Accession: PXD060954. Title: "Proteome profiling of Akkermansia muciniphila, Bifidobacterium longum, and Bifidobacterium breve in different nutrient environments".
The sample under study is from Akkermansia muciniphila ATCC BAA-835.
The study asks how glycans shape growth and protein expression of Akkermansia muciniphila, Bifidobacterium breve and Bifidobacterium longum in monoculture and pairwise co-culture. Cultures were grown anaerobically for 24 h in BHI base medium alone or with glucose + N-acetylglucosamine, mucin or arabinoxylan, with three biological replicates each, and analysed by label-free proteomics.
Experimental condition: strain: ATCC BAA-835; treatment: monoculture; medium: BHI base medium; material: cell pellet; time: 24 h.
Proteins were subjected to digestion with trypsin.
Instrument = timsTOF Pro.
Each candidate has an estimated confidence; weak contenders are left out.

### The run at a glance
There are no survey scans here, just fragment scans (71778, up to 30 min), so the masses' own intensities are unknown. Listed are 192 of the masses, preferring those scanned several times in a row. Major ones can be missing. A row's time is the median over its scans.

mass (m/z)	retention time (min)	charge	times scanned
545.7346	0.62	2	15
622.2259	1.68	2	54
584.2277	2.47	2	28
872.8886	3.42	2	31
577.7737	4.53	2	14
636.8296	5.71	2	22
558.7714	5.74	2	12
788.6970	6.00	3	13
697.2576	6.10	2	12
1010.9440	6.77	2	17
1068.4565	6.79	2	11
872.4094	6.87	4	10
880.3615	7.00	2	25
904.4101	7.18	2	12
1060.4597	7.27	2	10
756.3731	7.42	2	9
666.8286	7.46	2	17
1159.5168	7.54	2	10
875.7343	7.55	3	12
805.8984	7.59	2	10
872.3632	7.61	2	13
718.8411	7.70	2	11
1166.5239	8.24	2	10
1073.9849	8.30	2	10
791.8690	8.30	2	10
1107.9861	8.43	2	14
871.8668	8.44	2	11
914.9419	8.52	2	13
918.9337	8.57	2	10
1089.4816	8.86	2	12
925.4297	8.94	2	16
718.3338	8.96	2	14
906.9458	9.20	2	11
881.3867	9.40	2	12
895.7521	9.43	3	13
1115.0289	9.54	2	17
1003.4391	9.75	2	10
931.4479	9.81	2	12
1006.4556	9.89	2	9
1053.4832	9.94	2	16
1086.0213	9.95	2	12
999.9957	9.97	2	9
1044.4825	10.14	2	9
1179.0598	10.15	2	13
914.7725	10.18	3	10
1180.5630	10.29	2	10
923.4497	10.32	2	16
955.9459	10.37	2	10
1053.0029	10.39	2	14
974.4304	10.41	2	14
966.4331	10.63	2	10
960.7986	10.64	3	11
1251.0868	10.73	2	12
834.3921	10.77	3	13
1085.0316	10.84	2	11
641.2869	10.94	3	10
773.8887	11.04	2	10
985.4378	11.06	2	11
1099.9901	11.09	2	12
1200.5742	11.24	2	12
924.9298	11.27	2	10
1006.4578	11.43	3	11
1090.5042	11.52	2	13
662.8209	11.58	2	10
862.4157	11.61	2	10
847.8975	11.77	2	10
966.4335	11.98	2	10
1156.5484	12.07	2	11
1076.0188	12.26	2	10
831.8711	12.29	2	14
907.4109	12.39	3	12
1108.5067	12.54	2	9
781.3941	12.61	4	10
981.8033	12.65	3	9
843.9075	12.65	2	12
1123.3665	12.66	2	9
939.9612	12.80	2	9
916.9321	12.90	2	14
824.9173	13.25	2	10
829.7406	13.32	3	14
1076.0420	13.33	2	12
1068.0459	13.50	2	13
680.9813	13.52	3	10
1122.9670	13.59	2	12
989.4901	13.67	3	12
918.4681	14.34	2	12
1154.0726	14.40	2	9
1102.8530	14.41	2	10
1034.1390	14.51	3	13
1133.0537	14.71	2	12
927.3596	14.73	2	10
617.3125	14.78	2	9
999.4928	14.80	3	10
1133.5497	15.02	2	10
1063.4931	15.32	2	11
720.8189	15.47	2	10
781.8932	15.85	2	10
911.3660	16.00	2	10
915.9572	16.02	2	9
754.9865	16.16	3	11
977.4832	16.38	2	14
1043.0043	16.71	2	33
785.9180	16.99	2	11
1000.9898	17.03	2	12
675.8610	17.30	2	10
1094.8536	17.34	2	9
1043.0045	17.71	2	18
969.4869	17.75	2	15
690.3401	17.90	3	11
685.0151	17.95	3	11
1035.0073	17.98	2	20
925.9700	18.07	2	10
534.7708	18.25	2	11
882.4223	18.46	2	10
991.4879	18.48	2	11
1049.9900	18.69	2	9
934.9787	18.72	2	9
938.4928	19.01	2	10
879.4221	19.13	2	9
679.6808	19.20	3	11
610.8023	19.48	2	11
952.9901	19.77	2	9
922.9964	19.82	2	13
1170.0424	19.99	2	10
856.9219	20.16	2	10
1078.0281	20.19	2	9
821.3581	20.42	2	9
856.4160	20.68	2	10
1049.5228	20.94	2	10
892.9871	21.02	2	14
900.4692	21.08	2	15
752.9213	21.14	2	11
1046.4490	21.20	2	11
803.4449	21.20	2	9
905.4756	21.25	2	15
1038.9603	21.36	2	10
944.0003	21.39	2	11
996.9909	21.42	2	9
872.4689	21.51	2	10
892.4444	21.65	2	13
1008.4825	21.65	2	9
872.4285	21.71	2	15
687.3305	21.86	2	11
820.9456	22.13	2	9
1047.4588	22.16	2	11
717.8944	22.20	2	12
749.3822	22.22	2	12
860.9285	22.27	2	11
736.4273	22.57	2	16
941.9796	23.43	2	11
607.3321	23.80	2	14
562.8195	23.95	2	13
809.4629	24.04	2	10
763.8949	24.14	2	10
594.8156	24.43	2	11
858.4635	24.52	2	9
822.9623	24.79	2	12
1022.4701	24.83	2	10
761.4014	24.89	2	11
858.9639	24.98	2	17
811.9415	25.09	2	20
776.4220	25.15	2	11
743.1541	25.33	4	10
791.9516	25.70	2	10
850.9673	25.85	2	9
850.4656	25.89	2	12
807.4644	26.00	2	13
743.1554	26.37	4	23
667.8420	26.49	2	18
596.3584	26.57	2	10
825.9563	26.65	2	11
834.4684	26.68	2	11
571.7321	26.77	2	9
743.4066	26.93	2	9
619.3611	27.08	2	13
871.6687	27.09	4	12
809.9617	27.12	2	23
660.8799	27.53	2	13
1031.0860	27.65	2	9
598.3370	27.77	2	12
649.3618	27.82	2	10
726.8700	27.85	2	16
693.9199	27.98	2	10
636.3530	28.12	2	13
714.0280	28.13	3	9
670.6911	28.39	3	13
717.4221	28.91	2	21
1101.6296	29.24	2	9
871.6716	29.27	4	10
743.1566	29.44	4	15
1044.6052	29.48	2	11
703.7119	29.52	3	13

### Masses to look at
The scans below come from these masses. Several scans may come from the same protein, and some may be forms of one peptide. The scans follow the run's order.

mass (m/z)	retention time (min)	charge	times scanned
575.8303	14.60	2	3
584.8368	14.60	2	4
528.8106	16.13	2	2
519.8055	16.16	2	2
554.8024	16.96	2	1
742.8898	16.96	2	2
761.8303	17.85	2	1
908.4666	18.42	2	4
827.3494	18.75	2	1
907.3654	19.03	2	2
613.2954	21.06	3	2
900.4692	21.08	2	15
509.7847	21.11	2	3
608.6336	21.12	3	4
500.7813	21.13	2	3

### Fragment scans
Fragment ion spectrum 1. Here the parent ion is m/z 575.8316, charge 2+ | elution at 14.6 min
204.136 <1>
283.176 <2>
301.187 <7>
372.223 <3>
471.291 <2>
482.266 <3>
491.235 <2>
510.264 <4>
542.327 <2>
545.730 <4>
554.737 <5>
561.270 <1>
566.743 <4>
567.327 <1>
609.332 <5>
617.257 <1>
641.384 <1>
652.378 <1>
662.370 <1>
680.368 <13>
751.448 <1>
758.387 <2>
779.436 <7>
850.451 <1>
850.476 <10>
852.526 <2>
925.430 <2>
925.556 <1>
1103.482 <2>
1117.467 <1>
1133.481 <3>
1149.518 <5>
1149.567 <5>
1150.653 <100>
Peptide call: S[Dehydrated]GVGGGLVAVAPGK 0.85
From: Glutaminase (glsA, B2UL96)
Fragment ions:
mz,ion
204.136,y2
283.176,y3-H2O
301.187,y3
372.223,y4
471.291,y5
482.266,a7
510.264,b7
542.327,y6
609.332,b8
652.378,a9
680.368,b9
751.448,a10
779.436,b10
850.476,b11
1150.653,p

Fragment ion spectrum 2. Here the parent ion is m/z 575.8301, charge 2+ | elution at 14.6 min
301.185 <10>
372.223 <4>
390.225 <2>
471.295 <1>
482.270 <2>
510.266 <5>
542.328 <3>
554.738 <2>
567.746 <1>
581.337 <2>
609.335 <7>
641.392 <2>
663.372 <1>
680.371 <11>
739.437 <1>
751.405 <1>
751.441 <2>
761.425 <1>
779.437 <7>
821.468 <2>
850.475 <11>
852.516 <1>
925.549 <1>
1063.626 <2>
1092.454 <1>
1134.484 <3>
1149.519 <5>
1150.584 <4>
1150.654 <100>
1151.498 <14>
Peptide call: S[Dehydrated]GVGGGLVAVAPGK 0.35
From: Glutaminase (glsA, B2UL96), if the peptide is right
Fragment ions:
mz,ion
301.185,y3
372.223,y4
471.295,y5
482.270,a7
510.266,b7
542.328,y6
581.337,a8
609.335,b8
641.392,y7
680.371,b9
751.441,a10
761.425,b10-H2O
779.437,b10
850.475,b11
925.549,y11
1150.654,p

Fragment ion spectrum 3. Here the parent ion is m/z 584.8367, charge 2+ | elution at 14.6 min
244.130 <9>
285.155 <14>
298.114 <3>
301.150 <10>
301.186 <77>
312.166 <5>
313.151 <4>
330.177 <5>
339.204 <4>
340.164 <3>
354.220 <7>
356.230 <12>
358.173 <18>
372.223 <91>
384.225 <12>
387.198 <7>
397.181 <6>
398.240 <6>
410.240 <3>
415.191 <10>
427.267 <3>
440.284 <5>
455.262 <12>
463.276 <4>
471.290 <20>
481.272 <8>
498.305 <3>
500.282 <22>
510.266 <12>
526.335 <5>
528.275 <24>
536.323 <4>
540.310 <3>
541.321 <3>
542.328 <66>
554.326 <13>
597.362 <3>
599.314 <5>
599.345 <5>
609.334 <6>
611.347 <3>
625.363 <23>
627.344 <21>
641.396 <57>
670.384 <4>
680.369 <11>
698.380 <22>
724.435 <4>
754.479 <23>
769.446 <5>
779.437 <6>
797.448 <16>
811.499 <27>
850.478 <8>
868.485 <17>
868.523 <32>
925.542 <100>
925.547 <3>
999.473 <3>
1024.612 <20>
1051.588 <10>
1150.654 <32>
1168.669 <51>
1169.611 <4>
Compared with scan 1, this peptide measures about 18.01 Da heavier. Shared peaks include scan 1's y3, y4, y5 and y6. Moved by the same mass: that scan's b7 to 528.275, b8 to 627.344, b9 to 698.380, b10 to 797.448, b11 to 868.485.
Peptide call: SGVGGGLVAVAPGK 0.99
From: Glutaminase (glsA, B2UL96)
Fragment ions:
mz,ion
244.130,b3
285.155,internal-GGGL
301.150,b4
301.186,y3
330.177,a5
339.204,internal-AVAP
340.164,b5-H2O
358.173,b5
372.223,y4
387.198,a6
397.181,b6-H2O
415.191,b6
463.276,y11++
471.290,y5
500.282,a7
510.266,b7-H2O
528.275,b7
541.321,y13++
542.328,y6
599.345,a8
609.334,b8-H2O
627.344,b8
641.396,y7
670.384,a9
680.369,b9-H2O
698.380,b9
754.479,y8
779.437,b10-H2O
797.448,b10
811.499,y9
850.478,b11-H2O
868.485,b11
868.523,y10
925.547,y11
1024.612,y12
1168.669,p

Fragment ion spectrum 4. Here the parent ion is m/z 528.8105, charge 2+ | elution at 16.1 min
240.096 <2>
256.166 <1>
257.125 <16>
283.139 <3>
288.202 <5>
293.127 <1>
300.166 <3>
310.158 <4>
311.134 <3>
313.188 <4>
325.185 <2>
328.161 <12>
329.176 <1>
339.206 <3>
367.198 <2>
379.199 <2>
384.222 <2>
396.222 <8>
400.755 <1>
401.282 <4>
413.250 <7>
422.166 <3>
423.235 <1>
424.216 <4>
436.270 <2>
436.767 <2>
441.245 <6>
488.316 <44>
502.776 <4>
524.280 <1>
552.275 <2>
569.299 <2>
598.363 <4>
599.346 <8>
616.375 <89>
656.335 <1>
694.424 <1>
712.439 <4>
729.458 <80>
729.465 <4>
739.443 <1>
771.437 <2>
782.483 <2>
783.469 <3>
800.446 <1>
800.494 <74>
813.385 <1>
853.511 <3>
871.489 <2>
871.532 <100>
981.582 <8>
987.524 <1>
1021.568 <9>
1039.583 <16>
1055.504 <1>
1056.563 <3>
Peptide call: GQAALQSIIR 0.99
From: Glutaminase (glsA, B2UL96)
Fragment ions:
mz,ion
240.096,b3-NH3
256.166,internal-AAL
257.125,b3
288.202,y2
300.166,a4
311.134,b4-NH3
313.188,internal-ALQ
328.161,b4
384.222,internal-QAAL
400.755,y7++
401.282,y3
413.250,a5
423.235,b5-H2O
424.216,b5-NH3
436.270,y8++
441.245,b5
488.316,y4
552.275,b6-NH3
569.299,b6
598.363,y5-H2O
599.346,y5-NH3
616.375,y5
656.335,b7
712.439,y6-NH3
729.465,y6
782.483,y7-H2O
783.469,y7-NH3
800.494,y7
853.511,y8-H2O
871.532,y8
981.582,y9-H2O

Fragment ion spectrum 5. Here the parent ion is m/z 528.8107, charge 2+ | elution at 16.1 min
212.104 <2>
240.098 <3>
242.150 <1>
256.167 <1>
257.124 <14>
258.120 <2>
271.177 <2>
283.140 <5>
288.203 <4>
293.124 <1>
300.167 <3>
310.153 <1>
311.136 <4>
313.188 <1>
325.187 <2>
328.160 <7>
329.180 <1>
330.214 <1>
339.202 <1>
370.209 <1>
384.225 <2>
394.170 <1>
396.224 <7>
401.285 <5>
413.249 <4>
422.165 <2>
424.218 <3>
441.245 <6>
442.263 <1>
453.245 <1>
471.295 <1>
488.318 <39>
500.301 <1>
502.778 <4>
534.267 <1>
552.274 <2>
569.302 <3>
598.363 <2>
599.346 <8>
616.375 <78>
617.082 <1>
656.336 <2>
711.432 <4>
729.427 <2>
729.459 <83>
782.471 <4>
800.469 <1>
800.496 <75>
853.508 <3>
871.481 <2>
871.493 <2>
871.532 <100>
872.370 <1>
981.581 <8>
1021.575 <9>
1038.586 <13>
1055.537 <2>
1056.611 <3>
Same precursor as scan 4 and at about the same time. Shared peaks include scan 4's b7, y2, y3, y4, y5, y6, y7 and y8.
Peptide call: GQAALQSIIR 0.99
From: Glutaminase (glsA, B2UL96)
Fragment ions:
mz,ion
240.098,b3-NH3
242.150,internal-LQ
256.167,internal-AAL
257.124,b3
271.177,y2-NH3
288.203,y2
300.167,a4
310.153,b4-H2O
311.136,b4-NH3
313.188,internal-ALQ
328.160,b4
329.180,internal-LQS
384.225,internal-QAAL
401.285,y3
413.249,a5
424.218,b5-NH3
441.245,b5
442.263,internal-LQSI
471.295,y4-NH3
488.318,y4
500.301,y9++
552.274,b6-NH3
569.302,b6
598.363,y5-H2O
599.346,y5-NH3
616.375,y5
656.336,b7
729.459,y6
800.496,y7
871.532,y8
981.581,y9-H2O
1056.611,p

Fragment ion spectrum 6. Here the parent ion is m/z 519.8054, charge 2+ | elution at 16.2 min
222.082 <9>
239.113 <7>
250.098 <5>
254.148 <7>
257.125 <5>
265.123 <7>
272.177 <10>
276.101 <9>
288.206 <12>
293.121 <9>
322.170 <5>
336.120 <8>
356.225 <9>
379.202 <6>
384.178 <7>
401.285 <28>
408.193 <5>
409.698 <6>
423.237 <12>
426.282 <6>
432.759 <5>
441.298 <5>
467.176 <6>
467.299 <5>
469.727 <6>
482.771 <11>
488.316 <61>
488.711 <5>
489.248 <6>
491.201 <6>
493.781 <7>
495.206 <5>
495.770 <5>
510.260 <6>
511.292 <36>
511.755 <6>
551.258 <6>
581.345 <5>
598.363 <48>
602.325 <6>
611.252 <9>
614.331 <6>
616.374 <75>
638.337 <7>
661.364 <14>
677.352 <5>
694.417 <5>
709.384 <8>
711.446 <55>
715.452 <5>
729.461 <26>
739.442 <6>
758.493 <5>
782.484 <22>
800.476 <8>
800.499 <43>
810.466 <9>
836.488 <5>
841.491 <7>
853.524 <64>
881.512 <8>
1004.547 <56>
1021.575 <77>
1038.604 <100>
Peptide call: unidentified

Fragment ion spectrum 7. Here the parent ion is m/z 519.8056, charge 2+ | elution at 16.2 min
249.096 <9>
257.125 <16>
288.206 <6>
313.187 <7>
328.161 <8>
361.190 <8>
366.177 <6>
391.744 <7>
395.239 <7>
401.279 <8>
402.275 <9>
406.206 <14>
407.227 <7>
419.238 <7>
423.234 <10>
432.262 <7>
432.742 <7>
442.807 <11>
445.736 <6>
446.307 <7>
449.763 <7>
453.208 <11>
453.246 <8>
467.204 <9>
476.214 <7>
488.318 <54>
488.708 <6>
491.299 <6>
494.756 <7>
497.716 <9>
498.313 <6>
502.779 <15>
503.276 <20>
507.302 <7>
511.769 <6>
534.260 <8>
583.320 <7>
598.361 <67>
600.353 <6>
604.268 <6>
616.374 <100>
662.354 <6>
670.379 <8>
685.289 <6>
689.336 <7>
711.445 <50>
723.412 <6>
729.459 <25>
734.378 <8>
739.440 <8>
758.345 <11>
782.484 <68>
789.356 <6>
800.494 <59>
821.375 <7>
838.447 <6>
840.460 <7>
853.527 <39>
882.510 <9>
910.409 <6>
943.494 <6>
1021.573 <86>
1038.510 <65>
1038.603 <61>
Peptide call: unidentified

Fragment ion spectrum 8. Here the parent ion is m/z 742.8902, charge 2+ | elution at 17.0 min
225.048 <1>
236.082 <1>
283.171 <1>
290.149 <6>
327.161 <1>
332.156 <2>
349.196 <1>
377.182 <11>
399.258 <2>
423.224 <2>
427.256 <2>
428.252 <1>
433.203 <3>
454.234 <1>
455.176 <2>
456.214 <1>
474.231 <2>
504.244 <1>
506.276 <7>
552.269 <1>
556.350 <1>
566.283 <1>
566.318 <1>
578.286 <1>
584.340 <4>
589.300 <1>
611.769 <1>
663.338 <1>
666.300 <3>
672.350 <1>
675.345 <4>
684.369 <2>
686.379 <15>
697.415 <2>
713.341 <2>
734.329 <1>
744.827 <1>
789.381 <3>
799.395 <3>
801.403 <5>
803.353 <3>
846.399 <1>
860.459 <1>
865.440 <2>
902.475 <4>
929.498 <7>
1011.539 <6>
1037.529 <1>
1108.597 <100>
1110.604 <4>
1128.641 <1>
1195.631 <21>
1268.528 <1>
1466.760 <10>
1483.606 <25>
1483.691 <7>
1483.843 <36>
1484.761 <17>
Peptide call: AAFSPPLDPAGNTVK 0.90
From: Glutaminase (glsA, B2UL96)
Fragment ions:
mz,ion
290.149,b3
377.182,b4
423.224,internal-PPLD
474.231,b5
506.276,y10++
663.338,y13-NH3++
684.369,b7
686.379,y7
799.395,b8
801.403,y8
1011.539,y10
1108.597,y11
1195.631,y12
1484.761,p

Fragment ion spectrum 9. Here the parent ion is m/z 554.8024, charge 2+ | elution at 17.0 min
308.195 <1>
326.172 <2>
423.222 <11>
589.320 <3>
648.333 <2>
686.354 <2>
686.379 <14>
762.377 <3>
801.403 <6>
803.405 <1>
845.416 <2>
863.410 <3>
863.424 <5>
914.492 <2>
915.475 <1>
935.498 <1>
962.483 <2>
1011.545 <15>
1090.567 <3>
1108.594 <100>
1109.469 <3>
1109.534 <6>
Relative to scan 8, the neutral mass is about 376.18 Da lighter. The peaks in common include that scan's y7, y8 and y10. Moved by the same mass: that scan's b7 to 308.195 (b3 here), b8 to 423.222 (b4 here).
Peptide call: PPLDPAGNTVK 0.99
From: Glutaminase (glsA, B2UL96)
Fragment ions:
mz,ion
308.195,b3
326.172,internal-PLD
423.222,b4
589.320,y6
648.333,b7
686.379,y7
762.377,b8
801.403,y8
845.416,b9-H2O
863.424,b9
914.492,y9
962.483,b10
1011.545,y10
1108.594,p

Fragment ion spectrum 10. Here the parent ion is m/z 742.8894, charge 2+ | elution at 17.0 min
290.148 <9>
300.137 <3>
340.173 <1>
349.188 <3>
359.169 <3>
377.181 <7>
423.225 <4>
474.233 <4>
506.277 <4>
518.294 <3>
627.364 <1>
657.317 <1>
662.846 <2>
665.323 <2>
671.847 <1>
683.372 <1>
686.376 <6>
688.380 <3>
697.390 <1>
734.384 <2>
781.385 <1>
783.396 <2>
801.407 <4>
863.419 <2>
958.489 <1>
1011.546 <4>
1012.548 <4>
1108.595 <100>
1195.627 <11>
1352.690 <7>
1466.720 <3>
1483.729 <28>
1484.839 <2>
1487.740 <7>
Same precursor as scan 8 and at about the same time. The peaks in common include scan 8's b4, b5, y7, y8, y10, y10++, y11 and y12.
Peptide call: AAFSPPLDPAGNTVK 0.99
From: Glutaminase (glsA, B2UL96)
Fragment ions:
mz,ion
290.148,b3
349.188,a4
359.169,b4-H2O
377.181,b4
423.225,internal-PPLD
474.233,b5
506.277,y10++
518.294,y5
662.846,y13-H2O++
671.847,y13++
686.376,y7
734.384,p-NH3++
781.385,b8-H2O
783.396,y8-H2O
801.407,y8
1011.546,y10
1012.548,y10 13C
1108.595,y11
1195.627,y12

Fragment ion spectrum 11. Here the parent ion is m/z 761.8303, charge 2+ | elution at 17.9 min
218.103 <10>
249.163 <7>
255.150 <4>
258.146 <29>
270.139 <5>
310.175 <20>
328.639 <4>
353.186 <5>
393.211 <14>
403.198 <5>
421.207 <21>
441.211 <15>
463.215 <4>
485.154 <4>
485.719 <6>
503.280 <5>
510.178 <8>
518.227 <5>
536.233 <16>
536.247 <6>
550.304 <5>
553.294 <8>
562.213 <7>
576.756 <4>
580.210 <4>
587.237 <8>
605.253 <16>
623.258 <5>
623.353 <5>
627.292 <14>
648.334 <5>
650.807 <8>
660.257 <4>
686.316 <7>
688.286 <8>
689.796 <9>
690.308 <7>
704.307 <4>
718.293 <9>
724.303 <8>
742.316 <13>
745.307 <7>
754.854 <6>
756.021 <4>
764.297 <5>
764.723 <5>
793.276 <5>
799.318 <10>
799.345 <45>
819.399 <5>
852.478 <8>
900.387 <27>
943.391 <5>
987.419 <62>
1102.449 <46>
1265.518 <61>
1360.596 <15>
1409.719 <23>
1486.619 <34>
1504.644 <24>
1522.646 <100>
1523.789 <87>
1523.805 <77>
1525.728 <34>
Peptide call: SGLYDSTGDWMYK 0.99
From: Glutaminase (glsA, B2UL96)
Fragment ions:
mz,ion
258.146,b3
310.175,y2
393.211,a4
403.198,b4-H2O
421.207,b4
441.211,y3
518.227,b5-H2O
536.233,b5
605.253,b6-H2O
623.258,b6
627.292,y4
689.796,y11++
724.303,b7
742.316,y5
799.345,y6
900.387,y7
987.419,y8
1102.449,y9
1265.518,y10
1360.596,y11-H2O
1522.646,p

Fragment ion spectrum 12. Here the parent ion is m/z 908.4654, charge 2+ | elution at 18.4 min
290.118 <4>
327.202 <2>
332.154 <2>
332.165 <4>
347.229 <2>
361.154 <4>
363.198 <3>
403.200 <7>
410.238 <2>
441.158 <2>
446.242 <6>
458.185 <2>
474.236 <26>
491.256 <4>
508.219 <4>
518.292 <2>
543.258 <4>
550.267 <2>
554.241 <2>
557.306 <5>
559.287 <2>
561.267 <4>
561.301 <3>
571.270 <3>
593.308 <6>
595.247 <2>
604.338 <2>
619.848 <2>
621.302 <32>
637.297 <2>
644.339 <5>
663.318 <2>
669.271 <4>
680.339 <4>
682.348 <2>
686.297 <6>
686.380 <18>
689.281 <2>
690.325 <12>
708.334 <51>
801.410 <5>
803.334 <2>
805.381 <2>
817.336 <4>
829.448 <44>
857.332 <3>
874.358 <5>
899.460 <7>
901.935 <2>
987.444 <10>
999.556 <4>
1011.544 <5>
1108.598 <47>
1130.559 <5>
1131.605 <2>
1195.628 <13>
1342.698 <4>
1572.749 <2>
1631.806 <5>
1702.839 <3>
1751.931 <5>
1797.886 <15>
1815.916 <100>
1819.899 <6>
Against scan 8, the neutral mass is about 331.15 Da heavier. Recurring here: scan 8's y7, y8, y10, y11 and y12. Moved by the same mass: that scan's b3 to 621.302 (b6 here), b4 to 708.334 (b7 here), b5 to 805.381 (b8 here), b8 to 1130.559 (b11 here).
Peptide call: LAM[Oxidation]AAFSPPLDPAGNTVK 0.99
From: Glutaminase (glsA, B2UL96)
Fragment ions:
mz,ion
290.118,internal-AM[Oxidation]A
332.165,b3
347.229,y3
361.154,internal-AM[Oxidation]AA
403.200,b4
410.238,b5-CH4SO
446.242,a5
474.236,b5
518.292,y5
557.306,b6-CH4SO
593.308,a6
621.302,b6
644.339,b7-CH4SO
680.339,a7
686.380,y7
690.325,b7-H2O
708.334,b7
801.410,y8
805.381,b8
899.460,p-H2O++
1011.544,y10
1108.598,y11
1130.559,b11
1195.628,y12
1342.698,y13
1631.806,y16
1702.839,y17
1815.916,p

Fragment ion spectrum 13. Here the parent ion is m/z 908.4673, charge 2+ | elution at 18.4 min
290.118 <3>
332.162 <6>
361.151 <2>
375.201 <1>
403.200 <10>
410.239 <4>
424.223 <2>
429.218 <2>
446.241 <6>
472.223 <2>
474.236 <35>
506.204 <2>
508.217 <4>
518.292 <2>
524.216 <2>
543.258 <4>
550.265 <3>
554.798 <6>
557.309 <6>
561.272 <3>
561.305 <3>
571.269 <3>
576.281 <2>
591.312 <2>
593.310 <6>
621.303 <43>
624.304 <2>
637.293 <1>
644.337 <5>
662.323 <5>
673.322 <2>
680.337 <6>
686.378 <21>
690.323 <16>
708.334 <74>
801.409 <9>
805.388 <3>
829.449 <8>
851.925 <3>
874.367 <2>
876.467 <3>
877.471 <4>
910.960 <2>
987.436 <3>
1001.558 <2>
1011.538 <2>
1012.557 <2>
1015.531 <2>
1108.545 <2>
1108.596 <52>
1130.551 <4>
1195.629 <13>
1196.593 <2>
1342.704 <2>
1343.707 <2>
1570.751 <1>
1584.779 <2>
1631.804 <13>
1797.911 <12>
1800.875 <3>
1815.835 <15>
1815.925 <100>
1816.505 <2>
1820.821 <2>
Same precursor as scan 12 and at about the same time. Shared peaks include scan 12's y5, y7, y8, y10, y11, y12, y13 and y16.
Peptide call: LAM[Oxidation]AAFSPPLDPAGNTVK 0.99
From: Glutaminase (glsA, B2UL96)
Fragment ions:
mz,ion
290.118,internal-AM[Oxidation]A
332.162,b3
361.151,internal-AM[Oxidation]AA
403.200,b4
410.239,b5-CH4SO
446.241,a5
474.236,b5
518.292,y5
554.798,y11++
557.309,b6-CH4SO
591.312,internal-PPLDPA
593.310,a6
621.303,b6
644.337,b7-CH4SO
680.337,a7
686.378,y7
690.323,b7-H2O
708.334,b7
801.409,y8
805.388,b8
851.925,y17++
876.467,p-CH4SO++
1011.538,y10
1015.531,b10
1108.596,y11
1130.551,b11
1195.629,y12
1342.704,y13
1343.707,y13 13C
1570.751,b16
1631.804,y16
1815.925,p

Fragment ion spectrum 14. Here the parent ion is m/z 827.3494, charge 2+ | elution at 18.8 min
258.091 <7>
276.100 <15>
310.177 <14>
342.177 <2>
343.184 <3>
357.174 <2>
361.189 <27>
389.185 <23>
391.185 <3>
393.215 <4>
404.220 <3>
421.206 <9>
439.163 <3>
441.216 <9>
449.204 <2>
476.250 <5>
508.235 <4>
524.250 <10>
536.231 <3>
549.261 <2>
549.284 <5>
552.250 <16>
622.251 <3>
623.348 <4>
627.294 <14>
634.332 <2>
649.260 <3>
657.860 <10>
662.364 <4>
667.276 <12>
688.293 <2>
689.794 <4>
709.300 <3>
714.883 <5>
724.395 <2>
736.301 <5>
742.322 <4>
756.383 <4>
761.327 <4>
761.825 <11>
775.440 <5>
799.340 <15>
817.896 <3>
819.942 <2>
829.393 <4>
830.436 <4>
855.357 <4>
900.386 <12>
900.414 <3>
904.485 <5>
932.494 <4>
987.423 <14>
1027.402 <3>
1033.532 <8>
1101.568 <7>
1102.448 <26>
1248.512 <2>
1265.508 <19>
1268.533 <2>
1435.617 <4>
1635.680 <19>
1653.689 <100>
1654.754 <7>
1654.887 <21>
Relative to scan 11, this peptide measures about 131.04 Da heavier. Shared peaks include that scan's y4, y5, y6, y7, y8, y9, y10 and y11++. Moved by the same mass: that scan's b3 to 389.185 (b4 here), b4 to 552.250 (b5 here), b5 to 667.276 (b6 here), b7 to 855.357 (b8 here).
Peptide call: MSGLYDSTGDWMYK 0.99
From: Glutaminase (glsA, B2UL96)
Fragment ions:
mz,ion
258.091,b3-H2O
276.100,b3
310.177,y2
361.189,a4
389.185,b4
421.206,internal-SGLY
441.216,y3
449.204,internal-GLYD
524.250,a5
552.250,b5
627.294,y4
649.260,b6-H2O
667.276,b6
689.794,y11++
709.300,y12-H2O++
736.301,b7-H2O
742.322,y5
761.825,y13++
799.340,y6
855.357,b8
900.386,y7
987.423,y8
1027.402,b10
1102.448,y9
1265.508,y10
1435.617,y12
1653.689,p

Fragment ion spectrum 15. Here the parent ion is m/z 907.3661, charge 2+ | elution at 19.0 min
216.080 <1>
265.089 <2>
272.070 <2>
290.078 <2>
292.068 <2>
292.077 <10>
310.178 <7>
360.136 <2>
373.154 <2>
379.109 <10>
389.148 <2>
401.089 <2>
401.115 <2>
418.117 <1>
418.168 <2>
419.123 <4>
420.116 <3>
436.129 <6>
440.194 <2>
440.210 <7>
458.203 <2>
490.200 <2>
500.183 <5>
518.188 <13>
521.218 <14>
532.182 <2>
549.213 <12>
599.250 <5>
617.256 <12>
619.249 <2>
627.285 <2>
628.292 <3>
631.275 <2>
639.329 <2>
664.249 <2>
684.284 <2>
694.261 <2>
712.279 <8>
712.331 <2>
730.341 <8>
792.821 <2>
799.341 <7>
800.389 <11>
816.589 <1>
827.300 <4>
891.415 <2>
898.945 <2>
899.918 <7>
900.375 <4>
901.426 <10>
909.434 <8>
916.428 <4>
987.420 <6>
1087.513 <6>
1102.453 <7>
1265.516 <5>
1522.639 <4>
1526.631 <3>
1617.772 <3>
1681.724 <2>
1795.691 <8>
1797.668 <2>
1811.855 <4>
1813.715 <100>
Compared with scan 14, the neutral mass is about 160.03 Da heavier. Recurring here: that scan's y2, y4, y6, y7, y8, y9 and y10. Shifted by that mass: that scan's b3 to 436.129 (b4 here), b4 to 549.213 (b5 here), b5 to 712.279 (b6 here), b6 to 827.300 (b7 here).
Peptide call: C[Carbamidomethyl]MSGLYDSTGDWMYK 0.99
From: Glutaminase (glsA, B2UL96)
Fragment ions:
mz,ion
292.077,b2
310.178,y2
379.109,b3
418.117,b4-H2O
436.129,b4
521.218,a5
549.213,b5
627.285,y4
684.284,a6
694.261,b6-H2O
712.279,b6
799.341,y6
827.300,b7
900.375,y7
987.420,y8
1102.453,y9
1265.516,y10
1522.639,y13
1813.715,p

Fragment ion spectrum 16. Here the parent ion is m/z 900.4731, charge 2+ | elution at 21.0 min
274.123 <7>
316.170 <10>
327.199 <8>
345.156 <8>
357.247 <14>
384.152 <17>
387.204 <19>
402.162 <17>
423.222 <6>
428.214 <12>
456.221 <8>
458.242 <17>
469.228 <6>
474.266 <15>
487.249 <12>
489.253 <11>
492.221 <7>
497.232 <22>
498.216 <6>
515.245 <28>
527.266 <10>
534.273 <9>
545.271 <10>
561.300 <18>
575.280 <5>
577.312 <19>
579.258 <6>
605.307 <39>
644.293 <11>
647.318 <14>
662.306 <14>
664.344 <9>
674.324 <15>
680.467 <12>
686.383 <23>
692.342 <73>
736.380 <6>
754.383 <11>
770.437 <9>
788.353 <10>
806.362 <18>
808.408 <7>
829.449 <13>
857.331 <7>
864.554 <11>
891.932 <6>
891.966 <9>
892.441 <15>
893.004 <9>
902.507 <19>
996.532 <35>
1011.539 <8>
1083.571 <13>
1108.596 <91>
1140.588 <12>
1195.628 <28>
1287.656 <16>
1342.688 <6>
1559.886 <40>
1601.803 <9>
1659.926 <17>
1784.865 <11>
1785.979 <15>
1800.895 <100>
Against scan 12, this peptide measures about 15.98 Da lighter. The peaks in common include that scan's y7, y10, y11, y12 and y13. Moved by the same mass: scan 12's b5 to 458.242, b6 to 605.307, b7 to 692.342.
Peptide call: LAMAAFSPPLDPAGNTVK 0.90
From: Glutaminase (glsA, B2UL96)
Fragment ions:
mz,ion
274.123,internal-AMA
316.170,b3
345.156,internal-AMAA
387.204,b4
423.222,internal-PPLD
458.242,b5
577.312,a6
605.307,b6
664.344,a7
674.324,b7-H2O
686.383,y7
692.342,b7
808.408,y16++
891.966,p-NH3++
1011.539,y10
1108.596,y11
1195.628,y12
1342.688,y13
Further peaks fit a co-eluting peptide: AENSIFGSPEADNLLPK (2+), giving y3 357.247, b4 402.162, b5 515.245, y7 770.437, b8 806.362, y9 996.532, y10 1083.571, y11 1140.588, y12 1287.656, y15 1601.803

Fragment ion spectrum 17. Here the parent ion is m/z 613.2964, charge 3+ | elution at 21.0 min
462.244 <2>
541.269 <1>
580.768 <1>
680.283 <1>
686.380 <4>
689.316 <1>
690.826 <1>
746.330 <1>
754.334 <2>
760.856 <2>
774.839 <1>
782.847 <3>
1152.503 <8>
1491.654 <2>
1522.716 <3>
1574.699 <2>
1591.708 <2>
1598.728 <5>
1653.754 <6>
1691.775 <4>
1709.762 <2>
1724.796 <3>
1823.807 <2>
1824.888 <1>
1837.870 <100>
Peptide call: LAMAAFSPPLDPAGNTVK, carrying a calcium ion in place of two protons (+37.947 Da) at an undetermined site 0.40
From: Glutaminase (glsA, B2UL96), if the peptide is right
Fragment ions:
mz,ion
686.380,y7
690.826,y13++
1152.503,b11
1491.654,b15
1522.716,y15
1574.699,b16-H2O
1653.754,y16
1691.775,b17
1724.796,y17
1837.870,p

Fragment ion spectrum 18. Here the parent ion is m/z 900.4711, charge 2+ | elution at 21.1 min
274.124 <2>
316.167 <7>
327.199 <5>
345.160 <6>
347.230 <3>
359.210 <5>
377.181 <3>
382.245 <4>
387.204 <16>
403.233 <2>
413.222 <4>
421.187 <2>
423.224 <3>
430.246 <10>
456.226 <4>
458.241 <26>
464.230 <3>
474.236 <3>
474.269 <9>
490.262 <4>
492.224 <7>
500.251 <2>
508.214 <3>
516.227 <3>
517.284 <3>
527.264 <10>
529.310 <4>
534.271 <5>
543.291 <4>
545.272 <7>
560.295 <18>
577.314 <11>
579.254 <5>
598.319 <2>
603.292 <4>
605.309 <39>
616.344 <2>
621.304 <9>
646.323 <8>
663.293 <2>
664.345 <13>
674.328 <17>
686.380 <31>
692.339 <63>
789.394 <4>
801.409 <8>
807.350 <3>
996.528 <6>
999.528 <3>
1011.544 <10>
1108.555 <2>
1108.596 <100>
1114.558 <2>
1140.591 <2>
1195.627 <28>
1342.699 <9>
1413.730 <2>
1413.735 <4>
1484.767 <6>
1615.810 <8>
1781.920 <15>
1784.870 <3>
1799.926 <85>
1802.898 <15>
The same precursor as scan 16 and at about the same time. Recurring here: that scan's b5, b6, b7, y7, y10, y11, y12 and y13.
Peptide call: LAMAAFSPPLDPAGNTVK 0.99
From: Glutaminase (glsA, B2UL96)
Fragment ions:
mz,ion
274.124,internal-AMA
316.167,b3
345.160,internal-AMAA
347.230,y3
359.210,a4
377.181,internal-AAFS
387.204,b4
421.187,internal-MAAF
423.224,internal-PPLD
430.246,a5
458.241,b5
577.314,a6
598.319,y12++
605.309,b6
664.345,a7
674.328,b7-H2O
686.380,y7
692.339,b7
789.394,b8
801.409,y8
999.528,b10
1011.544,y10
1108.596,y11
1114.558,b11
1195.627,y12
1342.699,y13
1413.735,y14
1484.767,y15
1615.810,y16
1799.926,p

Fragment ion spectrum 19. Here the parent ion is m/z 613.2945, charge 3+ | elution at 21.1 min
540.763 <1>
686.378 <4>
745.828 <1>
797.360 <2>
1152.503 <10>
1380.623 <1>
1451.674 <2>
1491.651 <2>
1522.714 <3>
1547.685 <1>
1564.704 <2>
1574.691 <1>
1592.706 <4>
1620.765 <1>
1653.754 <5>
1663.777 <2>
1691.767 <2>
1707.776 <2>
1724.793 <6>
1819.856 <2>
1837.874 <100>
Compared with scan 18, this peptide measures about 37.93 Da heavier. Shared peaks include that scan's y7. Moved by the same mass: scan 18's b11 to 1152.503, y14 to 1451.674, y15 to 1522.714, y16 to 1653.754.
Peptide call: LAMAAFSPPLDPAGNTVK and a calcium ion in place of two protons (+37.947 Da), position not fixed by the fragments 0.90
From: Glutaminase (glsA, B2UL96)
Fragment ions:
mz,ion
686.378,y7
1152.503,b11
1451.674,y14
1491.651,b15
1522.714,y15
1564.704,a16
1574.691,b16-H2O
1592.706,b16
1653.754,y16
1663.777,a17
1691.767,b17
1707.776,y17-NH3
1724.793,y17
1837.874,p

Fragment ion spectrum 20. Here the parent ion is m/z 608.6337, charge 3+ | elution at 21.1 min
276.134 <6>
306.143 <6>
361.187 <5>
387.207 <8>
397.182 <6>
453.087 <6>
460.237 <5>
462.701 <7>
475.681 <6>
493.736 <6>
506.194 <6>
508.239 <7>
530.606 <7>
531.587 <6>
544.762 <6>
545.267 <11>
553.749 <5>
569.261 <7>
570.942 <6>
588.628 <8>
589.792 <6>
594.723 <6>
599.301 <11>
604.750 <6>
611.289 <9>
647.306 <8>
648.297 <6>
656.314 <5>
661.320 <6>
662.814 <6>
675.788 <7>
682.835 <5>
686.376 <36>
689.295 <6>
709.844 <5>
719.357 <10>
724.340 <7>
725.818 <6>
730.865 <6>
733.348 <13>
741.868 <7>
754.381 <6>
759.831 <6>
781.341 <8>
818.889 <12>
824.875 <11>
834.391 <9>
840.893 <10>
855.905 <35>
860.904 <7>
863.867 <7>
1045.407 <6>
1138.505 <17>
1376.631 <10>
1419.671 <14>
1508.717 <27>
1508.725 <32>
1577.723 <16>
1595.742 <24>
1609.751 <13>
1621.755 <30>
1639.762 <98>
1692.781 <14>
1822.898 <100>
Peptide call: unidentified

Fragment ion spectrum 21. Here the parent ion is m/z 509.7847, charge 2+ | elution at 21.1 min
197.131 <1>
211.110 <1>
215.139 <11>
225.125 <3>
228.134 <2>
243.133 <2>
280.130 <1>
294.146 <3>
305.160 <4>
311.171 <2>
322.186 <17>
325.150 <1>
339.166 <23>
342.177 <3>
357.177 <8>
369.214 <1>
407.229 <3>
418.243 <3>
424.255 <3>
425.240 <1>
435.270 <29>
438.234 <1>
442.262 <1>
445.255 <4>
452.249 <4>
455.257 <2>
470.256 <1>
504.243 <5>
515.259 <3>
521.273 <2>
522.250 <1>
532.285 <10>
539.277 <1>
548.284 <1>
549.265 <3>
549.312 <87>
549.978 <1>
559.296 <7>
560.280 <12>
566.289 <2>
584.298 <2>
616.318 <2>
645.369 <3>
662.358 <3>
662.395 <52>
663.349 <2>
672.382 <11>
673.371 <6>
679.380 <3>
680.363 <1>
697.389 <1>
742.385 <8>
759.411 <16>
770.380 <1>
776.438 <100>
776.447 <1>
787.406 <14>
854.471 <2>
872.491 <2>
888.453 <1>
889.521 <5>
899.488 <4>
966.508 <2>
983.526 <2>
Peptide call: ELNLNLFR 0.99
From: Glutaminase (glsA, B2UL96)
Fragment ions:
mz,ion
215.139,a2
225.125,b2-H2O
228.134,internal-LN
243.133,b2
305.160,y2-NH3
322.186,y2
339.166,b3-H2O
342.177,internal-NLN
357.177,b3
418.243,y3-NH3
435.270,y3
442.262,a4
452.249,b4-H2O
455.257,internal-LNLN
470.256,b4
532.285,y4-NH3
549.312,y4
566.289,b5-H2O
584.298,b5
645.369,y5-NH3
662.395,y5
679.380,b6-H2O
680.363,b6-NH3
697.389,b6
759.411,y6-NH3
776.438,y6
872.491,y7-NH3
889.521,y7

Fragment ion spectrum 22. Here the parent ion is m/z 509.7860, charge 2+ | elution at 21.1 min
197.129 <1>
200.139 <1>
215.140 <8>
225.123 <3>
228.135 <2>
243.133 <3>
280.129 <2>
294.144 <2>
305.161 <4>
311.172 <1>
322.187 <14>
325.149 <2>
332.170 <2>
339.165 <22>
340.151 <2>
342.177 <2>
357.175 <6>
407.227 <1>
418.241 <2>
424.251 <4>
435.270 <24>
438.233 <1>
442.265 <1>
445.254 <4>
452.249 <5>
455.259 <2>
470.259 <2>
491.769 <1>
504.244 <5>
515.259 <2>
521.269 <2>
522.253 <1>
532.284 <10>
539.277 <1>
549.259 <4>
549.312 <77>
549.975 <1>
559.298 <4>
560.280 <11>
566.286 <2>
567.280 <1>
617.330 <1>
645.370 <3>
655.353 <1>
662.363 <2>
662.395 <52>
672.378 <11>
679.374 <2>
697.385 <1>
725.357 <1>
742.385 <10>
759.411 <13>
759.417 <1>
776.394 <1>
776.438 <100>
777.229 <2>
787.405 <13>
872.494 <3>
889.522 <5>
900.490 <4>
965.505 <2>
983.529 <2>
Same precursor as scan 21 and at about the same time. The peaks in common include that scan's b4, b6, y2, y3, y4, y5, y6 and y7.
Peptide call: ELNLNLFR 0.99
From: Glutaminase (glsA, B2UL96)
Fragment ions:
mz,ion
200.139,internal-LN-CO
215.140,a2
225.123,b2-H2O
228.135,internal-LN
243.133,b2
305.161,y2-NH3
322.187,y2
339.165,b3-H2O
340.151,b3-NH3
342.177,internal-NLN
357.175,b3
418.241,y3-NH3
435.270,y3
442.265,a4
452.249,b4-H2O
455.259,internal-LNLN
470.259,b4
532.284,y4-NH3
549.312,y4
566.286,b5-H2O
567.280,b5-NH3
645.370,y5-NH3
662.395,y5
679.374,b6-H2O
697.385,b6
759.417,y6-NH3
776.438,y6
872.494,y7-NH3
889.522,y7

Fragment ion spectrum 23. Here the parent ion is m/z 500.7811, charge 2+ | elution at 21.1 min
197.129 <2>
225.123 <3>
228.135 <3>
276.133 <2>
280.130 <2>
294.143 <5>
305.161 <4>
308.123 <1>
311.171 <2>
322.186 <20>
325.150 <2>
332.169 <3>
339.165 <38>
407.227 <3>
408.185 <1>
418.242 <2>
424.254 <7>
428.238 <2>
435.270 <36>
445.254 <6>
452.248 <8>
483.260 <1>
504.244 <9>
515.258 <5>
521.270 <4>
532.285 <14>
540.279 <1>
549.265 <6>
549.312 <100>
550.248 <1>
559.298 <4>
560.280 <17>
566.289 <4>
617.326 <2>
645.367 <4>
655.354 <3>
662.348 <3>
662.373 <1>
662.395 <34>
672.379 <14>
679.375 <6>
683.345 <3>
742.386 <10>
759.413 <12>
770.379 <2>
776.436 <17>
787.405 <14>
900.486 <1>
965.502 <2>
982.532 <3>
Compared with scan 21, the neutral mass is about 18.01 Da lighter. Shared peaks include that scan's y2, y3, y4, y5 and y6. Shifted by that mass: that scan's b2 to 225.123, b3 to 339.165, b4 to 452.248, b5 to 566.289, b6 to 679.375.
Peptide call: [Glu->pyro-Glu]-ELNLNLFR 0.75
From: Glutaminase (glsA, B2UL96), if the peptide is right
Fragment ions:
mz,ion
197.129,a2
225.123,b2
228.135,internal-LN
305.161,y2-NH3
311.171,a3
322.186,y2
339.165,b3
418.242,y3-NH3
424.254,a4
435.270,y3
452.248,b4
532.285,y4-NH3
549.265,b5-NH3
549.312,y4
566.289,b5
645.367,y5-NH3
662.348,b6-NH3
662.395,y5
679.375,b6
759.413,y6-NH3
776.436,y6

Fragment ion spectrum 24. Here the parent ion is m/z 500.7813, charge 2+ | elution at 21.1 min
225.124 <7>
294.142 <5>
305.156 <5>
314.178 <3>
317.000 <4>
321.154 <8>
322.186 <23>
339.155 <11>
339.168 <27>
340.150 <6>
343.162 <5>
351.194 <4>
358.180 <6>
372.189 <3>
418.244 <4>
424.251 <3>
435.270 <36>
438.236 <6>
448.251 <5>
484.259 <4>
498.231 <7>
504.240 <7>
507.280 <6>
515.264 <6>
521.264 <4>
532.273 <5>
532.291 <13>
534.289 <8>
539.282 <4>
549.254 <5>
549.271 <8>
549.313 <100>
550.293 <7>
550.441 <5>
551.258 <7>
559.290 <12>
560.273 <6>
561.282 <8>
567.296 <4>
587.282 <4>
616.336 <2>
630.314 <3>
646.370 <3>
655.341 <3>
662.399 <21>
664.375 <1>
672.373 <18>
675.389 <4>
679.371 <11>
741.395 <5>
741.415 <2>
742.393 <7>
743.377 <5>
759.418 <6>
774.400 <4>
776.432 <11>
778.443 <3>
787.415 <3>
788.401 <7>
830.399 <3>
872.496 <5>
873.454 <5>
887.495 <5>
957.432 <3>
Against scan 21, the neutral mass is about 18.01 Da lighter. Shared peaks include that scan's y2, y3, y4, y5 and y6. Shifted by that mass: scan 21's b2 to 225.124, b3 to 339.168, b6 to 679.371.
Peptide call: [Glu->pyro-Glu]-ELNLNLFR 0.75
From: Glutaminase (glsA, B2UL96), if the peptide is right
Fragment ions:
mz,ion
225.124,b2
305.156,y2-NH3
321.154,b3-H2O
322.186,y2
339.168,b3
418.244,y3-NH3
435.270,y3
532.291,y4-NH3
549.271,b5-NH3
549.313,y4
662.399,y5
679.371,b6
759.418,y6-NH3
776.432,y6
872.496,y7-NH3

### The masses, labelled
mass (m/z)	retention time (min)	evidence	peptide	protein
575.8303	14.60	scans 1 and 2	S[Dehydrated]GVGGGLVAVAPGK	glsA
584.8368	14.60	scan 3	SGVGGGLVAVAPGK	glsA
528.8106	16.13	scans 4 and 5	GQAALQSIIR	glsA
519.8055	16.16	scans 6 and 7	unknown	-
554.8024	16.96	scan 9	PPLDPAGNTVK	glsA
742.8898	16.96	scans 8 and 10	AAFSPPLDPAGNTVK	glsA
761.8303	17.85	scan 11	SGLYDSTGDWMYK	glsA
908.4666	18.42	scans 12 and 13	LAM[Oxidation]AAFSPPLDPAGNTVK	glsA
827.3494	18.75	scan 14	MSGLYDSTGDWMYK	glsA
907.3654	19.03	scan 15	C[Carbamidomethyl]MSGLYDSTGDWMYK	glsA
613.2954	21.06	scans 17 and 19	LAMAAFSPPLDPAGNTVK + a calcium ion in place of two protons (+37.947 Da) (site open)	glsA
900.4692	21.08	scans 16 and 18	LAMAAFSPPLDPAGNTVK	glsA
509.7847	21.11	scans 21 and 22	ELNLNLFR	glsA
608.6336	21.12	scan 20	unknown	-
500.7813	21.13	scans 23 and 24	[Glu->pyro-Glu]-ELNLNLFR (uncertain)	glsA, if the peptide is right

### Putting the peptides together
- Scans 1, 3, 4, 5, 8, 9, 10, 11, 12, 13, 14, 15, 16, 18, 19, 21 and 22: 9 peptides of Glutaminase (glsA, B2UL96). These scans cover residues 242-256 and 263-312 of its 313 residues. Scans 2, 17, 23 and 24 may belong here too.